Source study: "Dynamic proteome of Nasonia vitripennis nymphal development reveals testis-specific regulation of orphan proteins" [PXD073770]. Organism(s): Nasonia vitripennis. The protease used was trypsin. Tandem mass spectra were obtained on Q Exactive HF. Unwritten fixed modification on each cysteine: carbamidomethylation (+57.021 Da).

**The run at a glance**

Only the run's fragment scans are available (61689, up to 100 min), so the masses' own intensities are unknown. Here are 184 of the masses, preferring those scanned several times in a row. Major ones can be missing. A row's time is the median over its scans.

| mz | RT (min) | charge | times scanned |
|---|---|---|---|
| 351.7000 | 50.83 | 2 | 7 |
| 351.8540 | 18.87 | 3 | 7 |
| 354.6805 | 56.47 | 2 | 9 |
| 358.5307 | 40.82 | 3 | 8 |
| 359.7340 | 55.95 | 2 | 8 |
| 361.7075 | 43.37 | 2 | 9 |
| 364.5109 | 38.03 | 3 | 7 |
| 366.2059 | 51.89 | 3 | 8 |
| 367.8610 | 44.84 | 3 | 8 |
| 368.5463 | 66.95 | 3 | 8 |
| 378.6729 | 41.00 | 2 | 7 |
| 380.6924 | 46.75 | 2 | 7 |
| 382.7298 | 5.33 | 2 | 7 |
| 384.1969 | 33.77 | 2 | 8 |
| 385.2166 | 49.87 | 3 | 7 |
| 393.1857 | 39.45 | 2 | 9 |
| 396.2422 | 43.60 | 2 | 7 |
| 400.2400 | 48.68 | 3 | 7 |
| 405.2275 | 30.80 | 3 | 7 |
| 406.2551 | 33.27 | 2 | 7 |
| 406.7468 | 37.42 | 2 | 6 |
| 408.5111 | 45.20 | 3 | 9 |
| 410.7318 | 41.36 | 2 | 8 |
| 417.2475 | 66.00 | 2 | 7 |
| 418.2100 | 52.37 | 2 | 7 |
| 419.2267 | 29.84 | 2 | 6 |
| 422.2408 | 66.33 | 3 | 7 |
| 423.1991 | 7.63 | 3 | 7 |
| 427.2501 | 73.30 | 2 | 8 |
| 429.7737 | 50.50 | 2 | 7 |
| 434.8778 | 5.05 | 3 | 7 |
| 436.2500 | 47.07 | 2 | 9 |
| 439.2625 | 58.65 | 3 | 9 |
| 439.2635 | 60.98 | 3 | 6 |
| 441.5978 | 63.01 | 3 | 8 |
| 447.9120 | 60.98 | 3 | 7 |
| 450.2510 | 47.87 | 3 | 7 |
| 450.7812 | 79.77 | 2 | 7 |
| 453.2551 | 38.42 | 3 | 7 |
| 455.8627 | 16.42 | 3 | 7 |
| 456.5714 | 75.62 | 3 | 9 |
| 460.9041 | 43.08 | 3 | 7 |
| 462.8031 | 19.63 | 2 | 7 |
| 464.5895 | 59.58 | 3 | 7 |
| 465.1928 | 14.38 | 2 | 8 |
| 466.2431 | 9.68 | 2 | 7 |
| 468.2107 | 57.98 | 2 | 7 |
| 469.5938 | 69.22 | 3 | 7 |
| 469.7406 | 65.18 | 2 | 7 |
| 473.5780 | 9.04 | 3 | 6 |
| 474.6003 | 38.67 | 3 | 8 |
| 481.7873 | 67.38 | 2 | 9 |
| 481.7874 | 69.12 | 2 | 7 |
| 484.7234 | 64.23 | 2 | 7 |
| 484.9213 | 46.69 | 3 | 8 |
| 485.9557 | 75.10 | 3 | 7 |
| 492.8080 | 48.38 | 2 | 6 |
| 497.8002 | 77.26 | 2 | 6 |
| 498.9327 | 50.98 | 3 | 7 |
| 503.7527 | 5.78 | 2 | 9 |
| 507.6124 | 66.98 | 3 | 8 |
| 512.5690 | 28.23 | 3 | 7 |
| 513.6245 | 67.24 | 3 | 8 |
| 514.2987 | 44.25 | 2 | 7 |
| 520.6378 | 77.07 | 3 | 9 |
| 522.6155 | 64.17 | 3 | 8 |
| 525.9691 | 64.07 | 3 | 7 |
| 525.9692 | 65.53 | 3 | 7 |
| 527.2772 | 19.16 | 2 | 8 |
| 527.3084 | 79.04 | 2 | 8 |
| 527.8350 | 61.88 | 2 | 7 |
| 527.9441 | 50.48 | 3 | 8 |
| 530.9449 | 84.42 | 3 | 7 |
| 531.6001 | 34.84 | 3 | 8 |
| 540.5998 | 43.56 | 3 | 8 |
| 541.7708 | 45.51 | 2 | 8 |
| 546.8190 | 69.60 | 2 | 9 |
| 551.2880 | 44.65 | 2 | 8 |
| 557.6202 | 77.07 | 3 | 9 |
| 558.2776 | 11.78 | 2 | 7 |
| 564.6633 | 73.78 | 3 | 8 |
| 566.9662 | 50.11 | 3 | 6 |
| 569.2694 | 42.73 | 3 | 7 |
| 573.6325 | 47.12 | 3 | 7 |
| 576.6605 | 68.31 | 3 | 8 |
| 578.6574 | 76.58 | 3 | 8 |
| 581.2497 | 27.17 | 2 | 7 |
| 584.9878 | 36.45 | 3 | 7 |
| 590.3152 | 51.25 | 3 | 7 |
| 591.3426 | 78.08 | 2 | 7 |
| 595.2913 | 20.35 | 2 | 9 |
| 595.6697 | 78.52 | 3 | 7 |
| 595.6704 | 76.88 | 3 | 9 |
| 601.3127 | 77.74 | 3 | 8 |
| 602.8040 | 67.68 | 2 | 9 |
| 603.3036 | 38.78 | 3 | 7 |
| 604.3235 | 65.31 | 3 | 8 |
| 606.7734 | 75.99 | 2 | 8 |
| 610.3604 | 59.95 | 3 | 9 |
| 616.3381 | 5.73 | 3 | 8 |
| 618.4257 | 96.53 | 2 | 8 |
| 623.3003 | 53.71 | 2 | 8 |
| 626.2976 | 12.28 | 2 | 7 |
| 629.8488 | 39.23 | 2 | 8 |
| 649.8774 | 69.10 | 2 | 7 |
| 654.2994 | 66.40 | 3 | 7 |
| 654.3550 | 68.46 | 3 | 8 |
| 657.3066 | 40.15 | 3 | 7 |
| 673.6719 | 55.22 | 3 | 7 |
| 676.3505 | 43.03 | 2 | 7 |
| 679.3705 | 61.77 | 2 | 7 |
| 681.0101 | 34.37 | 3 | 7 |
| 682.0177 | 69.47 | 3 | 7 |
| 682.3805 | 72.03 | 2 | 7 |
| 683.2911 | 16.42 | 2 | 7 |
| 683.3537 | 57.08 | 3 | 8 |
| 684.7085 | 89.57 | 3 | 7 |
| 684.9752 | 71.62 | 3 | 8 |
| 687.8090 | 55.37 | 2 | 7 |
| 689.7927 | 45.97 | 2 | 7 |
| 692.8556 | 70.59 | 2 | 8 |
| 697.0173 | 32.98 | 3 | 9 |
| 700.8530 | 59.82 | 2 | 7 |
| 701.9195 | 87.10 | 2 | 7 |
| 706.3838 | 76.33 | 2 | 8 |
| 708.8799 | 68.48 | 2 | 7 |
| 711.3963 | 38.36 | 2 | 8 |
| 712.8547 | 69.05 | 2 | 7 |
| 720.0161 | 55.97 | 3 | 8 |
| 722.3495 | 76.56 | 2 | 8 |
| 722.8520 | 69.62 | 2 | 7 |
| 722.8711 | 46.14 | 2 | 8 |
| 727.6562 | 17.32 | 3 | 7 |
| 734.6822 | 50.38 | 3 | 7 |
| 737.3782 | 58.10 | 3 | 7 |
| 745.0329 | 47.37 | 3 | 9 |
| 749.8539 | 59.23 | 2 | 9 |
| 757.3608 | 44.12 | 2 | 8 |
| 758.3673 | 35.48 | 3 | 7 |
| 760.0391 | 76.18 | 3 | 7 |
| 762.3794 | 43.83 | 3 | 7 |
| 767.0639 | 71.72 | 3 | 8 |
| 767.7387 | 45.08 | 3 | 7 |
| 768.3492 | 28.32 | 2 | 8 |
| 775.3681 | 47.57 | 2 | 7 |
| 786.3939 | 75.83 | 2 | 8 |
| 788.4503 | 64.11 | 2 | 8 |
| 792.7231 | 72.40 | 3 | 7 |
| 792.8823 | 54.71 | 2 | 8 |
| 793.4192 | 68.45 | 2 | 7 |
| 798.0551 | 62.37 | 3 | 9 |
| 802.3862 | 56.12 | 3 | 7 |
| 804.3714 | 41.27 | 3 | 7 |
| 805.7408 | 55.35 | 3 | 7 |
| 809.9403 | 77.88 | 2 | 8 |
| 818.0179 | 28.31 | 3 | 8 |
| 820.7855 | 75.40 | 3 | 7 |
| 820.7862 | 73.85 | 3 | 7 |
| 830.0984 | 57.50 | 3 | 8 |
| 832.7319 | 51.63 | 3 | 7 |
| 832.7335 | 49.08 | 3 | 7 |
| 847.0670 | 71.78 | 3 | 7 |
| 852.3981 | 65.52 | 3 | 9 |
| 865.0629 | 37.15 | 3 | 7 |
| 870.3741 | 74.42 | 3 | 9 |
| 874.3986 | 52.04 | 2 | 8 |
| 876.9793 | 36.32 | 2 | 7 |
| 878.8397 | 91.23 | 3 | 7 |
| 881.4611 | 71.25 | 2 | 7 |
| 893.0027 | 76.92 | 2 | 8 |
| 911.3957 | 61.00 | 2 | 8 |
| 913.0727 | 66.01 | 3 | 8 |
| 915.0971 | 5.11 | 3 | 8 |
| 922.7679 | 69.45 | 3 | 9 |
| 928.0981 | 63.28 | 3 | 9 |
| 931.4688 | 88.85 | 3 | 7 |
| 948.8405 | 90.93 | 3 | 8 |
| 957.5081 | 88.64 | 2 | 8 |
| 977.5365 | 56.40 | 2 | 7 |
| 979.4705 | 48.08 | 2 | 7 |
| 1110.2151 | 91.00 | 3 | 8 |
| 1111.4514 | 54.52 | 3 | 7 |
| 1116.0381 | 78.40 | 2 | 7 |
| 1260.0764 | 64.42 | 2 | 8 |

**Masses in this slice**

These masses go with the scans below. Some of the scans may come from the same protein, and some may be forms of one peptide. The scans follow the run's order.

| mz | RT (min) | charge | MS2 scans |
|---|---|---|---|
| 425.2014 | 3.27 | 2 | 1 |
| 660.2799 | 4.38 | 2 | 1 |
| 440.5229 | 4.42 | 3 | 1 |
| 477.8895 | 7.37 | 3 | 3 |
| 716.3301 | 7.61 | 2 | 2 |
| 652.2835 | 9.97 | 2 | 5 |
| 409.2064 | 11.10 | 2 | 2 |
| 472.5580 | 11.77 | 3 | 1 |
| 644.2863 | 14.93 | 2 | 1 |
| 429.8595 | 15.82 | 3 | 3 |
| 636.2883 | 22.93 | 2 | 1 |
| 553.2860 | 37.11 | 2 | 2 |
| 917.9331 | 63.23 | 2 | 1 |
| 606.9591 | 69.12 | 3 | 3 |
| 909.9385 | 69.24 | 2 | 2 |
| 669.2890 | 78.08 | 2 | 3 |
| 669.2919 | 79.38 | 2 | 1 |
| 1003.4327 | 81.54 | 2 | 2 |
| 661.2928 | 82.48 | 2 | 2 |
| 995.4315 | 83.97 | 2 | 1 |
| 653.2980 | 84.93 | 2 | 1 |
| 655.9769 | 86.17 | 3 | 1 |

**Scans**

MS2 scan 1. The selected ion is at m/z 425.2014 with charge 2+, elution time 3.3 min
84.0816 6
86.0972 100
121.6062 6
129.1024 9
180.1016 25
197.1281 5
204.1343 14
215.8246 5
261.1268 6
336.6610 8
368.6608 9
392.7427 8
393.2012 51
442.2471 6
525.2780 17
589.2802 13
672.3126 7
Ion assignments:
  204.13 y2 +GK
  442.25 y4 +TH
  589.28 y5 +M[Oxidation]
  368.66 y6^2 +M[Oxidation]
  261.13 b2 +IM[Oxidation]
  129.10 y1-H2O
  525.28 y5-CH4SO
  672.31 y6-CH4SO
  336.66 y6-CH4SO^2
  197.13 b2-CH4SO
  393.20 p-CH4SO^2
  84.08 K-NH3 immonium
  86.10 L/I immonium
Top candidate: IM[Oxidation]M[Oxidation]THGK
Assignment confidence: near certain, 99%
From: Uncharacterized protein (A0A7M7TCF4)

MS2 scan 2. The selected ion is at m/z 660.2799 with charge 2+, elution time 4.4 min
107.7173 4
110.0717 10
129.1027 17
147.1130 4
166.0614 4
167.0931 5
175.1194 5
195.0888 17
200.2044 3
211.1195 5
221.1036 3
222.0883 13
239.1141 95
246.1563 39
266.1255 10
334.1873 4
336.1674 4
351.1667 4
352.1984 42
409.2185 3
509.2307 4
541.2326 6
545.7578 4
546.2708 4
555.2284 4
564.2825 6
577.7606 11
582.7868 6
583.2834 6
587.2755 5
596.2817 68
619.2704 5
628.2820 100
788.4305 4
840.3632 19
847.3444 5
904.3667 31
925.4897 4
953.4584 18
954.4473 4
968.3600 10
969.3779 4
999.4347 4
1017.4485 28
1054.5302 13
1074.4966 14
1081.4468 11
Ion assignments:
  147.11 y1 +K
  351.17 y3 +GM[Oxidation]
  968.36 y8
  1081.45 y9 +L
  541.23 y9^2
  239.11 b2 +TH
  352.20 b3 +L
  409.22 b4 +G
  546.27 b5 +H
  969.38 b8 +EM[Dioxidation]M
  129.10 y1-H2O
  847.34 y7-CH4SO
  904.37 y8-CH4SO
  1017.45 y9-CH4SO
  509.23 y9-CH4SO^2
  221.10 b2-H2O
  334.19 b3-H2O
  211.12 a2
  628.28 p-CH4SO^2
  110.07 H immonium
Top candidate: THLGHEM[Dioxidation]MGM[Oxidation]K
Assignment confidence: toss-up, 55%
Could also be: THLGHEMM[Dioxidation]GM[Oxidation]K, long shot, 30%
Localization is not certain.
From: Uncharacterized protein (A0A7M7TCF4)

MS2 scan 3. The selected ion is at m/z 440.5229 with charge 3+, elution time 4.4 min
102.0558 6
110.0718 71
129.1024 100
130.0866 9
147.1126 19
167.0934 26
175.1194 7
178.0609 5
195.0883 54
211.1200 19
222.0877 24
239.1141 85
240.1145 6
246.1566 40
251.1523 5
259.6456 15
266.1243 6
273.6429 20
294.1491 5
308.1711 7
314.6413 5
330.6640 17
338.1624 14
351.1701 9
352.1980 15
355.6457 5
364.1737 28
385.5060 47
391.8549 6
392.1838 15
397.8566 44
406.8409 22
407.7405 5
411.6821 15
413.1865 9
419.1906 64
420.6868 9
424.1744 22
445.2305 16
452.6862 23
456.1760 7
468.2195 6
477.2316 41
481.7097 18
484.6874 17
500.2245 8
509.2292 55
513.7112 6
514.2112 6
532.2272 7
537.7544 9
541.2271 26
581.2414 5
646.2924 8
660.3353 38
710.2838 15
Ion assignments:
  147.11 y1 +K
  294.15 y2 +M[Oxidation]
  351.17 y3 +G
  456.18 y7^2
  484.69 y8^2 +G
  541.23 y9^2 +L
  406.84 y10^3 +H
  239.11 b2 +TH
  352.20 b3 +L
  273.64 b5^2 +GH
  338.16 b6^2 +E
  513.71 b9^2 +M[Dioxidation]MG
  129.10 y1-H2O
  130.09 y1-NH3
  581.24 y5-CH4SO
  710.28 y6-CH4SO
  424.17 y7-CH4SO^2
  452.69 y8-CH4SO^2
  509.23 y9-CH4SO^2
  532.23 y9-H2O^2
  211.12 a2
  419.19 p-CH4SO^3
  308.17 internal HLG
  445.23 internal HLGH
  102.06 E immonium
  110.07 H immonium
  514.21 b9^2 isotope
Top candidate: THLGHEM[Dioxidation]MGM[Oxidation]K
Assignment confidence: toss-up, 45%
Could also be: THLGHEMM[Dioxidation]GM[Oxidation]K, toss-up, 45%
Localization is not certain.
From: Uncharacterized protein (A0A7M7TCF4)

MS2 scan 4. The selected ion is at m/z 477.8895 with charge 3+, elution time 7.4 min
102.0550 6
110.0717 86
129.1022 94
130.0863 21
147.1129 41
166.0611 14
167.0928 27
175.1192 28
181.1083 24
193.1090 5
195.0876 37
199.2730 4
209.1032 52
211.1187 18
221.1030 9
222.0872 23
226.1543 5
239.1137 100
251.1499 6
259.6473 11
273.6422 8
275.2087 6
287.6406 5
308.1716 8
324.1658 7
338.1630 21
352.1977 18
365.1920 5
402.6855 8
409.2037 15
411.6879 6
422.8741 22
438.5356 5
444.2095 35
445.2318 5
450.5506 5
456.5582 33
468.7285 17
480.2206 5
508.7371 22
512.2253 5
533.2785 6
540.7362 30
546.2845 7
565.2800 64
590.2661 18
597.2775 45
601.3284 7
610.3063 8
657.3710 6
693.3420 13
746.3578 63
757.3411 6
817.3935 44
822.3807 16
Ion assignments:
  147.11 y1 +K
  275.21 y2 +K
  610.31 y5 +M[Oxidation]GM
  757.34 y6 +M[Oxidation]
  512.23 y8^2 +HE
  540.74 y9^2 +G
  597.28 y10^2 +L
  444.21 y11^3 +H
  239.11 b2 +TH
  352.20 b3 +L
  546.28 b5 +GH
  273.64 b5^2
  338.16 b6^2 +E
  129.10 y1-H2O
  130.09 y1-NH3
  693.34 y6-CH4SO
  822.38 y7-CH4SO
  508.74 y9-CH4SO^2
  565.28 y10-CH4SO^2
  221.10 b2-H2O
  211.12 a2
  456.56 p-CH4SO^3
  308.17 internal HLG
  445.23 internal HLGH
  102.06 E immonium
  110.07 H immonium
Top candidate: THLGHEM[Oxidation]M[Oxidation]GMKK
Assignment confidence: toss-up, 60%
Could also be: THLGHEM[Oxidation]MGM[Oxidation]KK, long shot, 35%
Localization is not certain.
From: Uncharacterized protein (A0A7M7TCF4)
Probably mixed in: HAGVHYDR [z=2] - y1 175.12, b2 209.10, b4 365.19, y4 590.27, y6 746.36, y7 817.39

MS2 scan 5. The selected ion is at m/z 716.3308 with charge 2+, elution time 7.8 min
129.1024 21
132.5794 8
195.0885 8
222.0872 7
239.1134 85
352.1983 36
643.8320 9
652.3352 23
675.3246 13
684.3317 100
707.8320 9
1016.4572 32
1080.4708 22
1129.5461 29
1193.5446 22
Ion assignments:
  1080.47 y9
  1193.54 y10 +L
  239.11 b2 +TH
  352.20 b3 +L
  675.32 b6 +GHE
  129.10 y1-H2O
  1129.55 y10-CH4SO
  684.33 p-CH4SO^2
  195.09 internal GH
Top candidate: THLGHEMM[Oxidation]GM[Oxidation]KK
Assignment confidence: toss-up, 40%
Could also be: THLGHEM[Oxidation]MGM[Oxidation]KK, long shot, 25%; THLGHEM[Oxidation]M[Oxidation]GMKK, long shot, 25%
Localization is not certain.
From: Uncharacterized protein (A0A7M7TCF4)

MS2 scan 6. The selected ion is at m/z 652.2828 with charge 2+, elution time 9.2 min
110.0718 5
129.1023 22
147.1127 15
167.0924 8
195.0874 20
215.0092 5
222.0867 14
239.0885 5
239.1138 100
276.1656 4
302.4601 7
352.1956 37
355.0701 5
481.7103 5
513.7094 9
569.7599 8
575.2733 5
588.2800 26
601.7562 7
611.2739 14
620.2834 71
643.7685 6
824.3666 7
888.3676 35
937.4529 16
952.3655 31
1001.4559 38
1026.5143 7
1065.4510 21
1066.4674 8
Ion assignments:
  147.11 y1 +K
  952.37 y8
  1065.45 y9 +L
  601.76 y10^2 +H
  239.11 b2 +TH
  352.20 b3 +L
  513.71 b9^2
  129.10 y1-H2O
  888.37 y8-CH4SO
  1001.46 y9-CH4SO
  569.76 y10-CH4SO^2
  620.28 p-CH4SO^2
  643.77 p-NH3^2
  167.09 internal GH-CO
  195.09 internal GH
  110.07 H immonium
Top candidate: THLGHEM[Oxidation]M[Oxidation]GMK
Assignment confidence: likely, 70%
Could also be: THLGHEM[Oxidation]MGM[Oxidation]K, long shot, 15%; THLGHEMM[Oxidation]GM[Oxidation]K, long shot, 10%
Localization is not certain.
From: Uncharacterized protein (A0A7M7TCF4)

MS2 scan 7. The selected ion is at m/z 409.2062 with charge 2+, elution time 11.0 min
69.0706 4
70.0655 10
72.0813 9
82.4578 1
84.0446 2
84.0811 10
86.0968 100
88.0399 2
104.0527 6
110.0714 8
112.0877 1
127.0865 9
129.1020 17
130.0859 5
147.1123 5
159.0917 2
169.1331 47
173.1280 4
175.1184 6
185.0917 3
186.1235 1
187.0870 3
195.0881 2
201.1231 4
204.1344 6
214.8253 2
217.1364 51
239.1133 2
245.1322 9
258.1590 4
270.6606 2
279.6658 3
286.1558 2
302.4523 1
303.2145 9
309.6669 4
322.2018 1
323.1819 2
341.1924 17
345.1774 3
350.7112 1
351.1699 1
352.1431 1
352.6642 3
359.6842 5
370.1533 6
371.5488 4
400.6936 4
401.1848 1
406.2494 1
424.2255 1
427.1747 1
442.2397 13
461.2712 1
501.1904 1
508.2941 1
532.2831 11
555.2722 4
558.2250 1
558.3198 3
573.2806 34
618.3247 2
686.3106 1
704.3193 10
Compared with scan 1, this peptide measures about 31.99 Da lighter. Shared peaks include that scan's y2 and y4. Shifted by that mass, divided by the ion's charge: scan 1's y6^2 to 352.66.
Ion assignments:
  147.11 y1 +K
  204.13 y2 +G
  341.19 y3 +H
  442.24 y4 +T
  573.28 y5 +M
  704.32 y6 +M
  352.66 y6^2
  245.13 b2 +IM
  129.10 y1-H2O
  130.09 y1-NH3
  186.12 y2-H2O
  323.18 y3-H2O
  424.23 y4-H2O
  555.27 y5-H2O
  686.31 y6-H2O
  217.14 a2
  400.69 p-NH3^2
  195.09 internal HG
  239.11 internal TH
  352.14 internal MTH-H2O
  370.15 internal MTH
  427.17 internal MTHG
  501.19 internal MMTH
  84.08 K-NH3 immonium
  86.10 L/I immonium
  104.05 M immonium
  110.07 H immonium
Top candidate: IMMTHGK
Assignment confidence: near certain, 99%
From: Uncharacterized protein (A0A7M7TCF4)

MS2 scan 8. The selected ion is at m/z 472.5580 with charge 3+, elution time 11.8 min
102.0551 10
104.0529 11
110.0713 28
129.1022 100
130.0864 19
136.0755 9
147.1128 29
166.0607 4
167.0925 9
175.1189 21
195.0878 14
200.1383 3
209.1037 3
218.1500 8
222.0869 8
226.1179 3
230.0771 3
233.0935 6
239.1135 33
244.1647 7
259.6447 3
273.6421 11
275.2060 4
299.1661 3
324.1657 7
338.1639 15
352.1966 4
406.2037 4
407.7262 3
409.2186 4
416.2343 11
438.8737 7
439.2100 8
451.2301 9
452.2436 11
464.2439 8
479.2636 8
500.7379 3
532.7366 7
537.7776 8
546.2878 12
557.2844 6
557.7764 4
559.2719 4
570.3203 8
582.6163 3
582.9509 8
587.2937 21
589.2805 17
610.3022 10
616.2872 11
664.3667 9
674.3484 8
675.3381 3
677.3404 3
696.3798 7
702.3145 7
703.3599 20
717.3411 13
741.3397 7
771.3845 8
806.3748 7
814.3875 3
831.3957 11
Ion assignments:
  147.11 y1 +K
  275.21 y2 +K
  479.26 y4 +GM[Oxidation]
  610.30 y5 +M
  741.34 y6 +M
  532.74 y9^2 +GHE
  589.28 y10^2 +L
  438.87 y11^3 +H
  239.11 b2 +TH
  352.20 b3 +L
  409.22 b4 +G
  273.64 b5^2 +H
  338.16 b6^2 +E
  129.10 y1-H2O
  130.09 y1-NH3
  500.74 y9-CH4SO^2
  102.06 E immonium
  104.05 M immonium
  110.07 H immonium
  439.21 y11^3 isotope
Top candidate: THLGHEMMGM[Oxidation]KK
Assignment confidence: very likely, 90%
Could also be: THLGHEMM[Oxidation]GMKK, long shot, 5%
Localization is not certain.
From: Uncharacterized protein (A0A7M7TCF4)

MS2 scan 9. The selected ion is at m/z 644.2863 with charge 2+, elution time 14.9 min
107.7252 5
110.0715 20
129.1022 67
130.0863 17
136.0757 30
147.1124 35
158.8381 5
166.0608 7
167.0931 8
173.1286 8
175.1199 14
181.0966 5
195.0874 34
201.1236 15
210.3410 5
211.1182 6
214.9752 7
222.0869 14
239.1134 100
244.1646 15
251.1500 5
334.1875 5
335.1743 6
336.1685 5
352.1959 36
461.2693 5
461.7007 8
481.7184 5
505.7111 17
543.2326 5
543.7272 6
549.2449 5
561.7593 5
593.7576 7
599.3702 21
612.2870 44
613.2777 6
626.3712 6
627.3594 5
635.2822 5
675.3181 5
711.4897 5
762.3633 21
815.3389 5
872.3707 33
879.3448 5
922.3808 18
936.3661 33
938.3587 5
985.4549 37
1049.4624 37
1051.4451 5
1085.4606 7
Against scan 8, this peptide measures about 128.09 Da lighter. The peaks in common include that scan's b2, b3 and y1.
Ion assignments:
  147.11 y1 +K
  335.17 y3 +GM
  879.34 y7
  936.37 y8 +G
  1049.46 y9 +L
  593.76 y10^2 +H
  239.11 b2 +TH
  352.20 b3 +L
  675.32 b6 +GHE
  505.71 b9^2 +M[Oxidation]MG
  129.10 y1-H2O
  130.09 y1-NH3
  872.37 y8-CH4SO
  985.45 y9-CH4SO
  561.76 y10-CH4SO^2
  334.19 b3-H2O
  211.12 a2
  612.29 p-CH4SO^2
  635.28 p-H2O^2
  110.07 H immonium
Top candidate: THLGHEM[Oxidation]MGMK
Assignment confidence: toss-up, 50%
Could also be: THLGHEMM[Oxidation]GMK, toss-up, 50%
Localization is not certain.
From: Uncharacterized protein (A0A7M7TCF4)

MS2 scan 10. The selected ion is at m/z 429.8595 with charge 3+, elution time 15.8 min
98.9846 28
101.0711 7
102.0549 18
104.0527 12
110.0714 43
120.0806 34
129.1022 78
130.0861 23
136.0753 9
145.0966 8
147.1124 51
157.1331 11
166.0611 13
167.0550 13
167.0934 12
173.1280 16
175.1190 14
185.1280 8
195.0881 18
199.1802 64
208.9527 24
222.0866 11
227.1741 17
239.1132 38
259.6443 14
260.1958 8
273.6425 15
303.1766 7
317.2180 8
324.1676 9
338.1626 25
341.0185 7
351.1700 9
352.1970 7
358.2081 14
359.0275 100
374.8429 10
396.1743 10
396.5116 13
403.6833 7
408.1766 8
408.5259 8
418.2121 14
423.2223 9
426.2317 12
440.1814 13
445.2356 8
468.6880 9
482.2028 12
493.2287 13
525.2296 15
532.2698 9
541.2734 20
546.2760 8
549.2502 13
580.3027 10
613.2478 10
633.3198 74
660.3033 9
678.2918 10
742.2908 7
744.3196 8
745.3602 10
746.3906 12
Against scan 8, this peptide measures about 128.10 Da lighter. Recurring here: that scan's b2, b3, b5^2, b6^2 and y1. Moved by the same mass, divided by the ion's charge: scan 8's y4 to 351.17 (y3 here), y6 to 613.25 (y5 here), y9^2 to 468.69 (y8^2 here), y10^2 to 525.23 (y9^2 here), y11^3 to 396.17 (y10^3 here).
Ion assignments:
  147.11 y1 +K
  351.17 y3 +GM[Oxidation]
  613.25 y5 +MM
  742.29 y6 +E
  440.18 y7^2 +H
  468.69 y8^2 +G
  525.23 y9^2 +L
  396.17 y10^3 +H
  239.11 b2 +TH
  352.20 b3 +L
  546.28 b5 +GH
  273.64 b5^2
  338.16 b6^2 +E
  403.68 b7^2 +M
  129.10 y1-H2O
  130.09 y1-NH3
  418.21 y4-CH4SO
  549.25 y5-CH4SO
  678.29 y6-CH4SO
  408.18 y7-CH4SO^2
  493.23 y9-CH4SO^2
  408.53 p-CH4SO^3
  102.05 E immonium
  104.05 M immonium
  110.07 H immonium
  396.51 y10^3 isotope
Top candidate: THLGHEMMGM[Oxidation]K
Assignment confidence: very likely, 90%
Could also be: THLGHEMM[Oxidation]GMK, long shot, 10%
Localization is not certain.
From: Uncharacterized protein (A0A7M7TCF4)

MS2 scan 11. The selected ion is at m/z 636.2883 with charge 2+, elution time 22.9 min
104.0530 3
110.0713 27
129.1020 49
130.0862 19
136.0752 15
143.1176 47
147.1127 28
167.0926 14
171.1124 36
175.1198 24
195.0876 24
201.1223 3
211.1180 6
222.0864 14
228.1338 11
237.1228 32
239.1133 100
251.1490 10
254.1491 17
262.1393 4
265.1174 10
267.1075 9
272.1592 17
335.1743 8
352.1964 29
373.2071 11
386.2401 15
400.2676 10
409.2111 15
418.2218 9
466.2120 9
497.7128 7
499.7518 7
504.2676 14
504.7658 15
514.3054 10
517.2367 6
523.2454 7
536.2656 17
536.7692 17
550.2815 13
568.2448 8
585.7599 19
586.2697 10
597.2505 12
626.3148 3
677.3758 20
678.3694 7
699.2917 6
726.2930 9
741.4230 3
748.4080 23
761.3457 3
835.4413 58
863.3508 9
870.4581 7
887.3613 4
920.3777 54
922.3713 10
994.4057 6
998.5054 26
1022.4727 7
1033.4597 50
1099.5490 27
Compared with scan 10, this peptide measures about 15.99 Da lighter. Recurring here: that scan's b2, b3 and y1. Shifted by that mass, divided by the ion's charge: scan 10's y3 to 335.17, y5 to 597.25, y6 to 726.29, y9^2 to 517.24.
Ion assignments:
  147.11 y1 +K
  335.17 y3 +GM
  466.21 y4 +M
  597.25 y5 +M
  726.29 y6 +E
  863.35 y7 +H
  920.38 y8 +G
  1033.46 y9 +L
  517.24 y9^2
  585.76 y10^2 +H
  239.11 b2 +TH
  352.20 b3 +L
  994.41 b9
  497.71 b9^2
  129.10 y1-H2O
  130.09 y1-NH3
  211.12 a2
  104.05 M immonium
  110.07 H immonium
Top candidate: THLGHEMMGMK
Assignment confidence: near certain, 99%
From: Uncharacterized protein (A0A7M7TCF4)
Probably mixed in: AVTYSAYNPKR [z=2] - b2 171.11, y1 175.12, b3 272.16, y3 400.27, y4 514.31, y6 748.41, y7 835.44, y8 998.51, y9 1099.55

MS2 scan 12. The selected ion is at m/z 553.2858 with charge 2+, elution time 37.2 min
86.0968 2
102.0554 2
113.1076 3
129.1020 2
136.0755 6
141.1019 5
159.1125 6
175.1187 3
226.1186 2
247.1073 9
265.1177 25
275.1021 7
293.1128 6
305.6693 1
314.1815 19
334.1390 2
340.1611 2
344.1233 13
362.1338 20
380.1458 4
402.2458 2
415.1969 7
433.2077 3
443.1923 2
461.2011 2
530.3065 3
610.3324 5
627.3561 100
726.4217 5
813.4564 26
Ion assignments:
  175.12 y1 +R
  402.25 y3 +NI
  530.31 y4 +Q
  627.36 y5 +P
  314.18 y5^2
  726.42 y6 +V
  813.46 y7 +S
  293.11 b2 +EY
  380.15 b3 +S
  610.33 y5-NH3
  305.67 y5-NH3^2
  275.10 b2-H2O
  362.13 b3-H2O
  461.20 b4-H2O
  102.06 a1
  265.12 a2
  226.12 internal PQ
  340.16 internal PQN
  86.10 L/I immonium
  136.08 Y immonium
Top candidate: EYSVPQNIR
Assignment confidence: near certain, 99%
From: Uncharacterized protein (A0A7M7TCF4)

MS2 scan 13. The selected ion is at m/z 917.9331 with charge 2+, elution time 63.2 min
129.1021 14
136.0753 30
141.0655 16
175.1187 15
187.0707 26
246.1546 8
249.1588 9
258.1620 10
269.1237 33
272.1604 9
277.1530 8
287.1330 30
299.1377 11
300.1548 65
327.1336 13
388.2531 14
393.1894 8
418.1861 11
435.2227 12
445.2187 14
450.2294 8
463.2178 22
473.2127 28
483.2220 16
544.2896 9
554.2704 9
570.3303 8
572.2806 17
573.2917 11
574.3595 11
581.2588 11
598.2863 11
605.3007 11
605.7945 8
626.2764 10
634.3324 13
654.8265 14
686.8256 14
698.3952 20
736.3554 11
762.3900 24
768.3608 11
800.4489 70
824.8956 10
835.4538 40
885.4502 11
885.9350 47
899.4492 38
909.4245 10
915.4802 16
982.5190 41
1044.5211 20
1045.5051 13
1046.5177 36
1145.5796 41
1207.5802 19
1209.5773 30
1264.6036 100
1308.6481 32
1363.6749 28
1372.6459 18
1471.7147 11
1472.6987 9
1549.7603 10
Ion assignments:
  175.12 y1 +R
  246.15 y2 +A
  393.19 y3 +M[Oxidation]
  634.33 y5 +QL
  762.39 y6 +Q
  899.45 y7 +H
  450.23 y7^2
  1046.52 y8 +F
  1209.58 y9 +Y
  605.30 y9^2
  1372.65 y10 +Y
  686.83 y10^2
  768.36 y11^2 +Y
  824.90 y12^2 +L
  187.07 b2 +GE
  300.15 b3 +L
  463.22 b4 +Y
  626.28 b5 +Y
  570.33 y5-CH4SO
  698.40 y6-CH4SO
  835.45 y7-CH4SO
  982.52 y8-CH4SO
  1145.58 y9-CH4SO
  573.29 y9-CH4SO^2
  1308.65 y10-CH4SO
  654.83 y10-CH4SO^2
  1471.71 y11-CH4SO
  736.36 y11-CH4SO^2
  272.16 a3
  435.22 a4
  598.29 a5
  885.94 p-CH4SO^2
  909.42 p-NH3^2
  136.08 Y immonium
Top candidate: GELYYYFHQQLM[Oxidation]AR
Assignment confidence: near certain, 99%
From: Uncharacterized protein (A0A7M7TCF4)
Probably mixed in: GTQWVGYEDPESVQIK [z=2] - b3 287.13, y3 388.25, b4 473.21, b5 572.28, y7 800.45, y8 915.48, y9 1044.52, y10 1207.58, y11 1264.60, y12 1363.67

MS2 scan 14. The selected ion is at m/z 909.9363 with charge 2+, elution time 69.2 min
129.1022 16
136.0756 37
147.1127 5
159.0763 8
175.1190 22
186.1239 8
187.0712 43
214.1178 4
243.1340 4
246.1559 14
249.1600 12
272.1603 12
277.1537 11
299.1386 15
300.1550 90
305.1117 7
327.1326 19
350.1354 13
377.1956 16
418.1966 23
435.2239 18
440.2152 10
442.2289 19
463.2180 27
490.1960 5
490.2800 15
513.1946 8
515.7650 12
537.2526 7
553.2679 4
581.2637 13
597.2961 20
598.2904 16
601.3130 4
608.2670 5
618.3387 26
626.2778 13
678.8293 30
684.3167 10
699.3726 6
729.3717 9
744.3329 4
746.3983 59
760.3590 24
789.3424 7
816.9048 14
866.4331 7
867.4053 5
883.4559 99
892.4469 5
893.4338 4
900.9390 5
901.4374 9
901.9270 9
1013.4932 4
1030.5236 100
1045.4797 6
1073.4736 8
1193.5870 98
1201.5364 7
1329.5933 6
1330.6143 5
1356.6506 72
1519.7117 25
Against scan 13, this peptide measures about 15.99 Da lighter. Shared peaks include that scan's b2, b3, b4, b5, y1 and y2. Shifted by that mass, divided by the ion's charge: that scan's y3 to 377.20, y5 to 618.34, y6 to 746.40, y7 to 883.46, y7^2 to 442.23.
Ion assignments:
  175.12 y1 +R
  246.16 y2 +A
  377.20 y3 +M
  490.28 y4 +L
  618.34 y5 +Q
  746.40 y6 +Q
  883.46 y7 +H
  442.23 y7^2
  1030.52 y8 +F
  515.77 y8^2
  1193.59 y9 +Y
  597.30 y9^2
  1356.65 y10 +Y
  678.83 y10^2
  1519.71 y11 +Y
  760.36 y11^2
  816.90 y12^2 +L
  187.07 b2 +GE
  300.16 b3 +L
  463.22 b4 +Y
  626.28 b5 +Y
  789.34 b6 +Y
  1073.47 b8 +FH
  1201.54 b9 +Q
  1329.59 b10 +Q
  601.31 y5-NH3
  729.37 y6-NH3
  866.43 y7-NH3
  1013.49 y8-NH3
  608.27 b5-H2O
  159.08 a2
  272.16 a3
  435.22 a4
  598.29 a5
  1045.48 a8
  243.13 internal EL
  249.16 internal LY-CO
  277.15 internal LY
  299.14 internal YY-CO
  327.13 internal YY
  440.22 internal LYY
  490.20 internal YYY
  136.08 Y immonium
Top candidate: GELYYYFHQQLMAR
Assignment confidence: near certain, 99%
From: Uncharacterized protein (A0A7M7TCF4)

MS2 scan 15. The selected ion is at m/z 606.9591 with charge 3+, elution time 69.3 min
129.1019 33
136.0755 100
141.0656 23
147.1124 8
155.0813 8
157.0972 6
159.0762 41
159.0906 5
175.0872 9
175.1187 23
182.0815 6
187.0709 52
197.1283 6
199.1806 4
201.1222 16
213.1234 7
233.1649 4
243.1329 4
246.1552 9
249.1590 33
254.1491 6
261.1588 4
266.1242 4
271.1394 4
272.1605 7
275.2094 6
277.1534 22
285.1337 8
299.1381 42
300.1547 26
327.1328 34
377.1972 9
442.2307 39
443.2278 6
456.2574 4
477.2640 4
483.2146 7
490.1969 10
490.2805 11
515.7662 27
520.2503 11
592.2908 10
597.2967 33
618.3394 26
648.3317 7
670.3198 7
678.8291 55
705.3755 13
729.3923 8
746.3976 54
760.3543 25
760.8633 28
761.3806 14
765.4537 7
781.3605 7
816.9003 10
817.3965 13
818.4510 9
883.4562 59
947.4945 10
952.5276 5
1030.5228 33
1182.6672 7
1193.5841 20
The same neutral mass as scan 14, in a different charge state and at about the same time. Shared peaks include that scan's y7^2, y8, y8^2, y9, y9^2, y10^2, y11^2 and y12^2.
Ion assignments:
  175.12 y1 +R
  246.16 y2 +A
  377.20 y3 +M
  490.28 y4 +L
  618.34 y5 +Q
  746.40 y6 +Q
  883.46 y7 +H
  442.23 y7^2
  1030.52 y8 +F
  515.77 y8^2
  1193.58 y9 +Y
  597.30 y9^2
  678.83 y10^2 +Y
  760.35 y11^2 +Y
  816.90 y12^2 +L
  187.07 b2 +GE
  300.15 b3 +L
  670.32 y10-NH3^2
  159.08 a2
  272.16 a3
  243.13 internal EL
  249.16 internal LY-CO
  266.12 internal HQ
  277.15 internal LY
  285.13 internal FH
  299.14 internal YY-CO
  327.13 internal YY
  490.20 internal YYY
  136.08 Y immonium
  817.40 y12^2 isotope
Top candidate: GELYYYFHQQLMAR
Assignment confidence: near certain, 99%
From: Uncharacterized protein (A0A7M7TCF4)

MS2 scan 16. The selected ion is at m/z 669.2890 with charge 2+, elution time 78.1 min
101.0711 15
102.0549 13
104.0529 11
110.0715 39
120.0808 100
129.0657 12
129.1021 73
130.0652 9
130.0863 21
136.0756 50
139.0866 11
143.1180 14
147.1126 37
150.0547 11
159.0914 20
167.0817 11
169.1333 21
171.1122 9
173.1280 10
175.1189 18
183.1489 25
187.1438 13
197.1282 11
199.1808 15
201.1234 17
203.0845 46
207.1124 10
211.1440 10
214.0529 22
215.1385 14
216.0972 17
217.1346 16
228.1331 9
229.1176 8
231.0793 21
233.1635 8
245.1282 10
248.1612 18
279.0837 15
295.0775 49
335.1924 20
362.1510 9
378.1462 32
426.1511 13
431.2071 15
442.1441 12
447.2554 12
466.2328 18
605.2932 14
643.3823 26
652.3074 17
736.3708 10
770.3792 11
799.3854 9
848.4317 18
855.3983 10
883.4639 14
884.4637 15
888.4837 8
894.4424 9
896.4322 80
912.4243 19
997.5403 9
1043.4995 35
Ion assignments:
  147.11 y1 +K
  248.16 y2 +T
  335.19 y3 +S
  466.23 y4 +M
  652.31 y5 +W
  799.39 y6 +F
  896.43 y7 +P
  1043.50 y8 +F
  295.08 b2 +M[Oxidation]M[Oxidation]
  442.14 b3 +F
  129.10 y1-H2O
  130.09 y1-NH3
  231.08 b2-CH4SO
  378.15 b3-CH4SO
  431.21 internal PFW
  104.05 M immonium
  120.08 F immonium
  159.09 W immonium
Top candidate: M[Oxidation]M[Oxidation]FPFWMSTK
Assignment confidence: near certain, 99%
From: Uncharacterized protein (A0A7M7TCF4)

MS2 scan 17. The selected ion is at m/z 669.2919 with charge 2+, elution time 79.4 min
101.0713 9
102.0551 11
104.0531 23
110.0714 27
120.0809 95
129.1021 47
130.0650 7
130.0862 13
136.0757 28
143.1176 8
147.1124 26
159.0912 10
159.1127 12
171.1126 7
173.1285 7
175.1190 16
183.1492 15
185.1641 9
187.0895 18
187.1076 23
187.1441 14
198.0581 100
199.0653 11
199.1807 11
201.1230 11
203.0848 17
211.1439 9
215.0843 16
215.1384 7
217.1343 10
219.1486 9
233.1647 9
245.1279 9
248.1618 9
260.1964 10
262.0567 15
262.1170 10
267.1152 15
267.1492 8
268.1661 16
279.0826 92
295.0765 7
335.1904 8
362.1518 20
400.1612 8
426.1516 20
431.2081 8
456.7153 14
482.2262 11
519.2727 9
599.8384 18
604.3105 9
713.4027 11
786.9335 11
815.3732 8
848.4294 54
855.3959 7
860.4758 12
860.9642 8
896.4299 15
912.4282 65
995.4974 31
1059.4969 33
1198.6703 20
The same precursor as scan 16. A modification may sit on another residue here, which would move the fragments between the two sites. Recurring here: scan 16's y1, y2 and y3.
Ion assignments:
  147.11 y1 +K
  248.16 y2 +T
  335.19 y3 +S
  482.23 y4 +M[Oxidation]
  815.37 y6 +FW
  912.43 y7 +P
  456.72 y7^2
  1059.50 y8 +F
  279.08 b2 +MM[Oxidation]
  426.15 b3 +F
  129.10 y1-H2O
  130.09 y1-NH3
  604.31 y5-CH4SO
  848.43 y7-CH4SO
  995.50 y8-CH4SO
  215.08 b2-CH4SO
  362.15 b3-CH4SO
  431.21 internal PFW
  104.05 M immonium
  120.08 F immonium
  159.09 W immonium
Top candidate: MM[Oxidation]FPFWM[Oxidation]STK
Assignment confidence: likely, 75%
Could also be: M[Oxidation]MFPFWM[Oxidation]STK, long shot, 20%
Localization is not certain.
From: Uncharacterized protein (A0A7M7TCF4)

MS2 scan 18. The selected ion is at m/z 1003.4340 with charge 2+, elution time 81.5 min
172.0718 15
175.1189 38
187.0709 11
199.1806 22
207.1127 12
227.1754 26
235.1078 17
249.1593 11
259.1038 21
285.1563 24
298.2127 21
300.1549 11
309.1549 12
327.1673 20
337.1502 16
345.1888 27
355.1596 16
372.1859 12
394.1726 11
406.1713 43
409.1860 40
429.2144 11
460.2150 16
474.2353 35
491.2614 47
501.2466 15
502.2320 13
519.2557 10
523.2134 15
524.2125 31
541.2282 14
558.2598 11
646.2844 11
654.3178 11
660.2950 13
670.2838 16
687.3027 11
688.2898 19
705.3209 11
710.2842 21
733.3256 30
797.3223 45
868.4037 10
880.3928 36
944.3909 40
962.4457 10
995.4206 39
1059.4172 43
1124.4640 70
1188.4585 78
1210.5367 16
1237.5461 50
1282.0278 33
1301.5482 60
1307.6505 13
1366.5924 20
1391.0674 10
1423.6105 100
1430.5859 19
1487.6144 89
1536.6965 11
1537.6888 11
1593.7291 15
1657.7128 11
Ion assignments:
  175.12 y1 +R
  409.19 y3 +SM[Oxidation]
  524.21 y4 +D
  710.28 y5 +W
  797.32 y6 +S
  944.39 y7 +F
  1059.42 y8 +D
  1188.46 y9 +E
  1301.55 y10 +I
  1430.59 y11 +E
  1487.61 y12 +G
  1657.71 y14 +GL
  235.11 b2 +FS
  406.17 b4 +NG
  519.26 b5 +L
  705.32 b7 +GE
  345.19 y3-CH4SO
  460.22 y4-CH4SO
  733.33 y6-CH4SO
  880.39 y7-CH4SO
  995.42 y8-CH4SO
  1124.46 y9-CH4SO
  1237.55 y10-CH4SO
  1366.59 y11-CH4SO
  1423.61 y12-CH4SO
  1536.70 y13-CH4SO
  501.25 b5-H2O
  502.23 b5-NH3
  687.30 b7-H2O
  688.29 b7-NH3
  207.11 a2
  491.26 a5
  172.07 internal NG
  187.07 internal GE
  259.10 internal SNG
  285.16 internal NGL
  300.15 internal LGE
  372.19 internal SNGL
  1537.69 y13-CH4SO isotope
Top candidate: FSNGLGEIEDFSWDSM[Oxidation]R
Assignment confidence: near certain, 99%
From: Uncharacterized protein (A0A7M7TCF4)

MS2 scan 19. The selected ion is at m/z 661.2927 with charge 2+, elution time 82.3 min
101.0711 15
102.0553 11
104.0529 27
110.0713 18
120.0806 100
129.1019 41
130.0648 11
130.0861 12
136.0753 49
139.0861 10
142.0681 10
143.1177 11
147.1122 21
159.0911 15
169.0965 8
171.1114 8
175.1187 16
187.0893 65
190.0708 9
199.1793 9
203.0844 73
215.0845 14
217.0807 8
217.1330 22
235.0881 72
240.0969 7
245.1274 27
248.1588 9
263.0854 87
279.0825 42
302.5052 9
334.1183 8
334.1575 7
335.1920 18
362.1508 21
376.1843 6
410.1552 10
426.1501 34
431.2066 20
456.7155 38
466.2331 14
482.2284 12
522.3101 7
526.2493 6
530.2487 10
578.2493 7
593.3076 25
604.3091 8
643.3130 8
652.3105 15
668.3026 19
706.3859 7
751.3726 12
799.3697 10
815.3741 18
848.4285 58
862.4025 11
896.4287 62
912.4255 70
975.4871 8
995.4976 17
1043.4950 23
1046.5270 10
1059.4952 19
Relative to scan 16, the neutral mass is about 15.99 Da lighter. Shared peaks include that scan's y1, y2 and y3.
Ion assignments:
  147.11 y1 +K
  248.16 y2 +T
  335.19 y3 +S
  482.23 y4 +M[Oxidation]
  668.30 y5 +W
  815.37 y6 +F
  912.43 y7 +P
  456.72 y7^2
  1059.50 y8 +F
  530.25 y8^2
  263.09 b2 +MM
  410.16 b3 +F
  129.10 y1-H2O
  130.09 y1-NH3
  604.31 y5-CH4SO
  751.37 y6-CH4SO
  848.43 y7-CH4SO
  995.50 y8-CH4SO
  431.21 internal PFW
  104.05 M immonium
  120.08 F immonium
  159.09 W immonium
Top candidate: MMFPFWM[Oxidation]STK
Assignment confidence: near certain, 98%
From: Uncharacterized protein (A0A7M7TCF4)

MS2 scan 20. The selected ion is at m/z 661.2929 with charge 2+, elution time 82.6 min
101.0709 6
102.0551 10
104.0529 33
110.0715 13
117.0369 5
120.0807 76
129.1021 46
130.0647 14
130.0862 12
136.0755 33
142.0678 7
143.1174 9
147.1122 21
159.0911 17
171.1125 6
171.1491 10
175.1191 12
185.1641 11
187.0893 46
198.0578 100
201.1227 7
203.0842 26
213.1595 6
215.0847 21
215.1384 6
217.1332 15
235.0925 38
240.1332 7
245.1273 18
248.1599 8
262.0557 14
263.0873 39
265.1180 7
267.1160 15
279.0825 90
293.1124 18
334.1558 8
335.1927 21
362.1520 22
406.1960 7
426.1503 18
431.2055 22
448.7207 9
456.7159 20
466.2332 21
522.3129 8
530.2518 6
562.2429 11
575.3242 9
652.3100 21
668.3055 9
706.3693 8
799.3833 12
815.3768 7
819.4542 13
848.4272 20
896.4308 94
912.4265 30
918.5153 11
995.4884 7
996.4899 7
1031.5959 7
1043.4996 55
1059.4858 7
Same precursor as scan 19 and at about the same time. A modification may sit on another residue here, which would move the fragments between the two sites. Shared peaks include scan 19's y1, y2 and y3.
Ion assignments:
  147.11 y1 +K
  248.16 y2 +T
  335.19 y3 +S
  466.23 y4 +M
  652.31 y5 +W
  799.38 y6 +F
  896.43 y7 +P
  448.72 y7^2
  1043.50 y8 +F
  279.08 b2 +MM[Oxidation]
  426.15 b3 +F
  129.10 y1-H2O
  130.09 y1-NH3
  215.08 b2-CH4SO
  362.15 b3-CH4SO
  431.21 internal PFW
  562.24 internal PFWM
  104.05 M immonium
  120.08 F immonium
  159.09 W immonium
Top candidate: MM[Oxidation]FPFWMSTK
Assignment confidence: very likely, 85%
Could also be: M[Oxidation]MFPFWMSTK, long shot, 15%
Localization is not certain.
From: Uncharacterized protein (A0A7M7TCF4)

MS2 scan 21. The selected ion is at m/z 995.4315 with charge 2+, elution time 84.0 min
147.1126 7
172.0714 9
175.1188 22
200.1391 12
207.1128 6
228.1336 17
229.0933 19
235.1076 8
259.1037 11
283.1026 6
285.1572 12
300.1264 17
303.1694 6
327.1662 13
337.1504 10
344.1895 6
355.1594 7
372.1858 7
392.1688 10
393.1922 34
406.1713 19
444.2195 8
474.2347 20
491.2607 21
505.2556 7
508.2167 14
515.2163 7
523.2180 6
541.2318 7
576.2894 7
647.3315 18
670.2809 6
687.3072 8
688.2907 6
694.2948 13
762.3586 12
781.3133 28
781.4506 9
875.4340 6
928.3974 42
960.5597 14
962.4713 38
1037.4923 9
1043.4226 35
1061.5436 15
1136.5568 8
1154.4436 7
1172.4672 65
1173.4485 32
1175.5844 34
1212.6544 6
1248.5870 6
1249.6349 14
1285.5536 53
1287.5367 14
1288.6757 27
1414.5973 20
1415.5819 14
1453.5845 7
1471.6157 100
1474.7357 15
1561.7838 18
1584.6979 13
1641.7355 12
Compared with scan 18, this peptide measures about 16.00 Da lighter. The peaks in common include scan 18's b2, b4 and y1. Shifted by that mass: scan 18's y4 to 508.22, y5 to 694.29, y7 to 928.40, y8 to 1043.42, y9 to 1172.47.
Ion assignments:
  175.12 y1 +R
  393.19 y3 +SM
  508.22 y4 +D
  694.29 y5 +W
  928.40 y7 +FS
  1043.42 y8 +D
  1172.47 y9 +E
  1285.55 y10 +I
  1414.60 y11 +E
  1471.62 y12 +G
  1584.70 y13 +L
  1641.74 y14 +G
  235.11 b2 +FS
  406.17 b4 +NG
  687.31 b7-H2O
  688.29 b7-NH3
  207.11 a2
  172.07 internal NG
  228.13 internal GLG
  259.10 internal SNG
  285.16 internal NGL
  372.19 internal SNGL
Top candidate: FSNGLGEIEDFSWDSMR
Assignment confidence: near certain, 99%
From: Uncharacterized protein (A0A7M7TCF4)

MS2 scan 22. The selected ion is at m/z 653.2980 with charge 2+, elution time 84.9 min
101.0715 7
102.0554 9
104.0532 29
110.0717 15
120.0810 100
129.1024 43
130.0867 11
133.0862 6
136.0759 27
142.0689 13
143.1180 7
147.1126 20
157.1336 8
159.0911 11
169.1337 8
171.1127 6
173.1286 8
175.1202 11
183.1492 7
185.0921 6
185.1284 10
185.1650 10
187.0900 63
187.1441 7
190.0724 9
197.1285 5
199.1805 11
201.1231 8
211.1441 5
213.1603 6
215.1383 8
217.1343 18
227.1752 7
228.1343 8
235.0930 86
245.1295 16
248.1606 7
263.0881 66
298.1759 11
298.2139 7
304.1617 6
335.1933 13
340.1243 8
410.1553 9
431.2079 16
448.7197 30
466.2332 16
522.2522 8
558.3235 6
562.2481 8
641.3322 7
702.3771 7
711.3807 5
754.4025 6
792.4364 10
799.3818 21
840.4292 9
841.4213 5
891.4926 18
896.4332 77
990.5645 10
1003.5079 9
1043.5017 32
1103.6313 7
Against scan 19, the neutral mass is about 15.99 Da lighter. Recurring here: scan 19's b2, b3, y1, y2 and y3. Shifted by that mass, divided by the ion's charge: that scan's y4 to 466.23, y6 to 799.38, y7 to 896.43, y7^2 to 448.72, y8 to 1043.50.
Ion assignments:
  147.11 y1 +K
  248.16 y2 +T
  335.19 y3 +S
  466.23 y4 +M
  799.38 y6 +FW
  896.43 y7 +P
  448.72 y7^2
  1043.50 y8 +F
  522.25 y8^2
  263.09 b2 +MM
  410.16 b3 +F
  129.10 y1-H2O
  130.09 y1-NH3
  235.09 a2
  217.13 internal FP-CO
  245.13 internal FP
  431.21 internal PFW
  562.25 internal PFWM
  104.05 M immonium
  120.08 F immonium
  159.09 W immonium
Top candidate: MMFPFWMSTK
Assignment confidence: near certain, 99%
From: Uncharacterized protein (A0A7M7TCF4)

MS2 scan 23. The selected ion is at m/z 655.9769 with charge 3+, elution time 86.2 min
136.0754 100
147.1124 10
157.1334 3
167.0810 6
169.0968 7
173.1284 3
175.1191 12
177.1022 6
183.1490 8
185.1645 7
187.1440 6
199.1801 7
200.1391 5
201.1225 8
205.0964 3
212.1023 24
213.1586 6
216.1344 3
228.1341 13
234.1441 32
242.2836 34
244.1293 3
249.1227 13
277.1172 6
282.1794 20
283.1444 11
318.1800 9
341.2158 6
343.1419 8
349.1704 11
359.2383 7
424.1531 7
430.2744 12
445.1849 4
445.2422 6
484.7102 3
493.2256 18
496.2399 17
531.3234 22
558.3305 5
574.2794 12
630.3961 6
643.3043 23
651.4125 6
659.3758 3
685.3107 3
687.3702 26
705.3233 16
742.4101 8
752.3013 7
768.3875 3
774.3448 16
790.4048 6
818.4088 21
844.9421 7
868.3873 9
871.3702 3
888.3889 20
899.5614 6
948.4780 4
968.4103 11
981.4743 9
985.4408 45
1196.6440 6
Ion assignments:
  147.11 y1 +K
  234.14 y2 +S
  349.17 y3 +D
  496.24 y4 +F
  643.30 y5 +F
  774.34 y6 +M
  888.39 y7 +N
  985.44 y8 +P
  493.23 y8^2
  282.18 b3 +LPA
  558.33 b5 +IY
  687.37 b6 +E
  818.41 b7 +M
  981.47 b8 +Y
  216.13 y2-H2O
  871.37 y7-NH3
  968.41 y8-NH3
  484.71 y8-NH3^2
  183.15 a2
  659.38 a6
  169.10 internal PA
  212.10 internal PN
  343.14 internal PNM
  424.15 internal YEM
  445.24 internal PAIY
  705.32 internal PAIYEM
  752.30 internal PNMFFD
  136.08 Y immonium
Top candidate: LPAIYEMYPNMFFDSK
Assignment confidence: near certain, 99%
From: Uncharacterized protein (A0A7M7TCF4)

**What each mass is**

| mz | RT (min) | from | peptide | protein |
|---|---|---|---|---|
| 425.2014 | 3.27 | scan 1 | IM[Oxidation]M[Oxidation]THGK | Uncharacterized protein (A0A7M7TCF4) |
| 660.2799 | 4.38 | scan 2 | THLGHEM[Dioxidation]MGM[Oxidation]K (site uncertain) | Uncharacterized protein (A0A7M7TCF4) |
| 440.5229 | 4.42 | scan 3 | THLGHEM[Dioxidation]MGM[Oxidation]K (site uncertain) | Uncharacterized protein (A0A7M7TCF4) |
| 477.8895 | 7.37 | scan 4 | THLGHEM[Oxidation]M[Oxidation]GMKK (site uncertain) | Uncharacterized protein (A0A7M7TCF4) |
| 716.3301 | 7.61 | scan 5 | THLGHEMM[Oxidation]GM[Oxidation]KK (site uncertain) | Uncharacterized protein (A0A7M7TCF4) |
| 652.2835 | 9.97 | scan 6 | THLGHEM[Oxidation]M[Oxidation]GMK (site uncertain) | Uncharacterized protein (A0A7M7TCF4) |
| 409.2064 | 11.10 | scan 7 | IMMTHGK | Uncharacterized protein (A0A7M7TCF4) |
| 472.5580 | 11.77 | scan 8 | THLGHEMMGM[Oxidation]KK (site uncertain) | Uncharacterized protein (A0A7M7TCF4) |
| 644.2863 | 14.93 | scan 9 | THLGHEM[Oxidation]MGMK (site uncertain) | Uncharacterized protein (A0A7M7TCF4) |
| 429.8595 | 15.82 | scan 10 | THLGHEMMGM[Oxidation]K (site uncertain) | Uncharacterized protein (A0A7M7TCF4) |
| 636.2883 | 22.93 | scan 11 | THLGHEMMGMK | Uncharacterized protein (A0A7M7TCF4) |
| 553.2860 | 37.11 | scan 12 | EYSVPQNIR | Uncharacterized protein (A0A7M7TCF4) |
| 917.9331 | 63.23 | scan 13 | GELYYYFHQQLM[Oxidation]AR | Uncharacterized protein (A0A7M7TCF4) |
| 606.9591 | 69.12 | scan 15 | GELYYYFHQQLMAR | Uncharacterized protein (A0A7M7TCF4) |
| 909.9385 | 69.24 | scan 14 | GELYYYFHQQLMAR | Uncharacterized protein (A0A7M7TCF4) |
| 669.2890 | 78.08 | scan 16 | M[Oxidation]M[Oxidation]FPFWMSTK | Uncharacterized protein (A0A7M7TCF4) |
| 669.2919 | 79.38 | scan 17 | MM[Oxidation]FPFWM[Oxidation]STK (site uncertain) | Uncharacterized protein (A0A7M7TCF4) |
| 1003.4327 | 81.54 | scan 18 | FSNGLGEIEDFSWDSM[Oxidation]R | Uncharacterized protein (A0A7M7TCF4) |
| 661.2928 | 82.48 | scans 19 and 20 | MMFPFWM[Oxidation]STK | Uncharacterized protein (A0A7M7TCF4) |
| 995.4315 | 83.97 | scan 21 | FSNGLGEIEDFSWDSMR | Uncharacterized protein (A0A7M7TCF4) |
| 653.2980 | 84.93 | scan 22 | MMFPFWMSTK | Uncharacterized protein (A0A7M7TCF4) |
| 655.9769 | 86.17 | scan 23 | LPAIYEMYPNMFFDSK | Uncharacterized protein (A0A7M7TCF4) |

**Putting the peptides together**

- Scans 1, 2, 3, 4, 5, 6, 7, 8, 9, 10, 11, 12, 13, 14, 15, 16, 17, 18, 19, 20, 21, 22 and 23: 8 peptides of Uncharacterized protein (A0A7M7TCF4). These scans cover residues 167-182, 190-208, 257-289 and 295-311 of its 782 residues.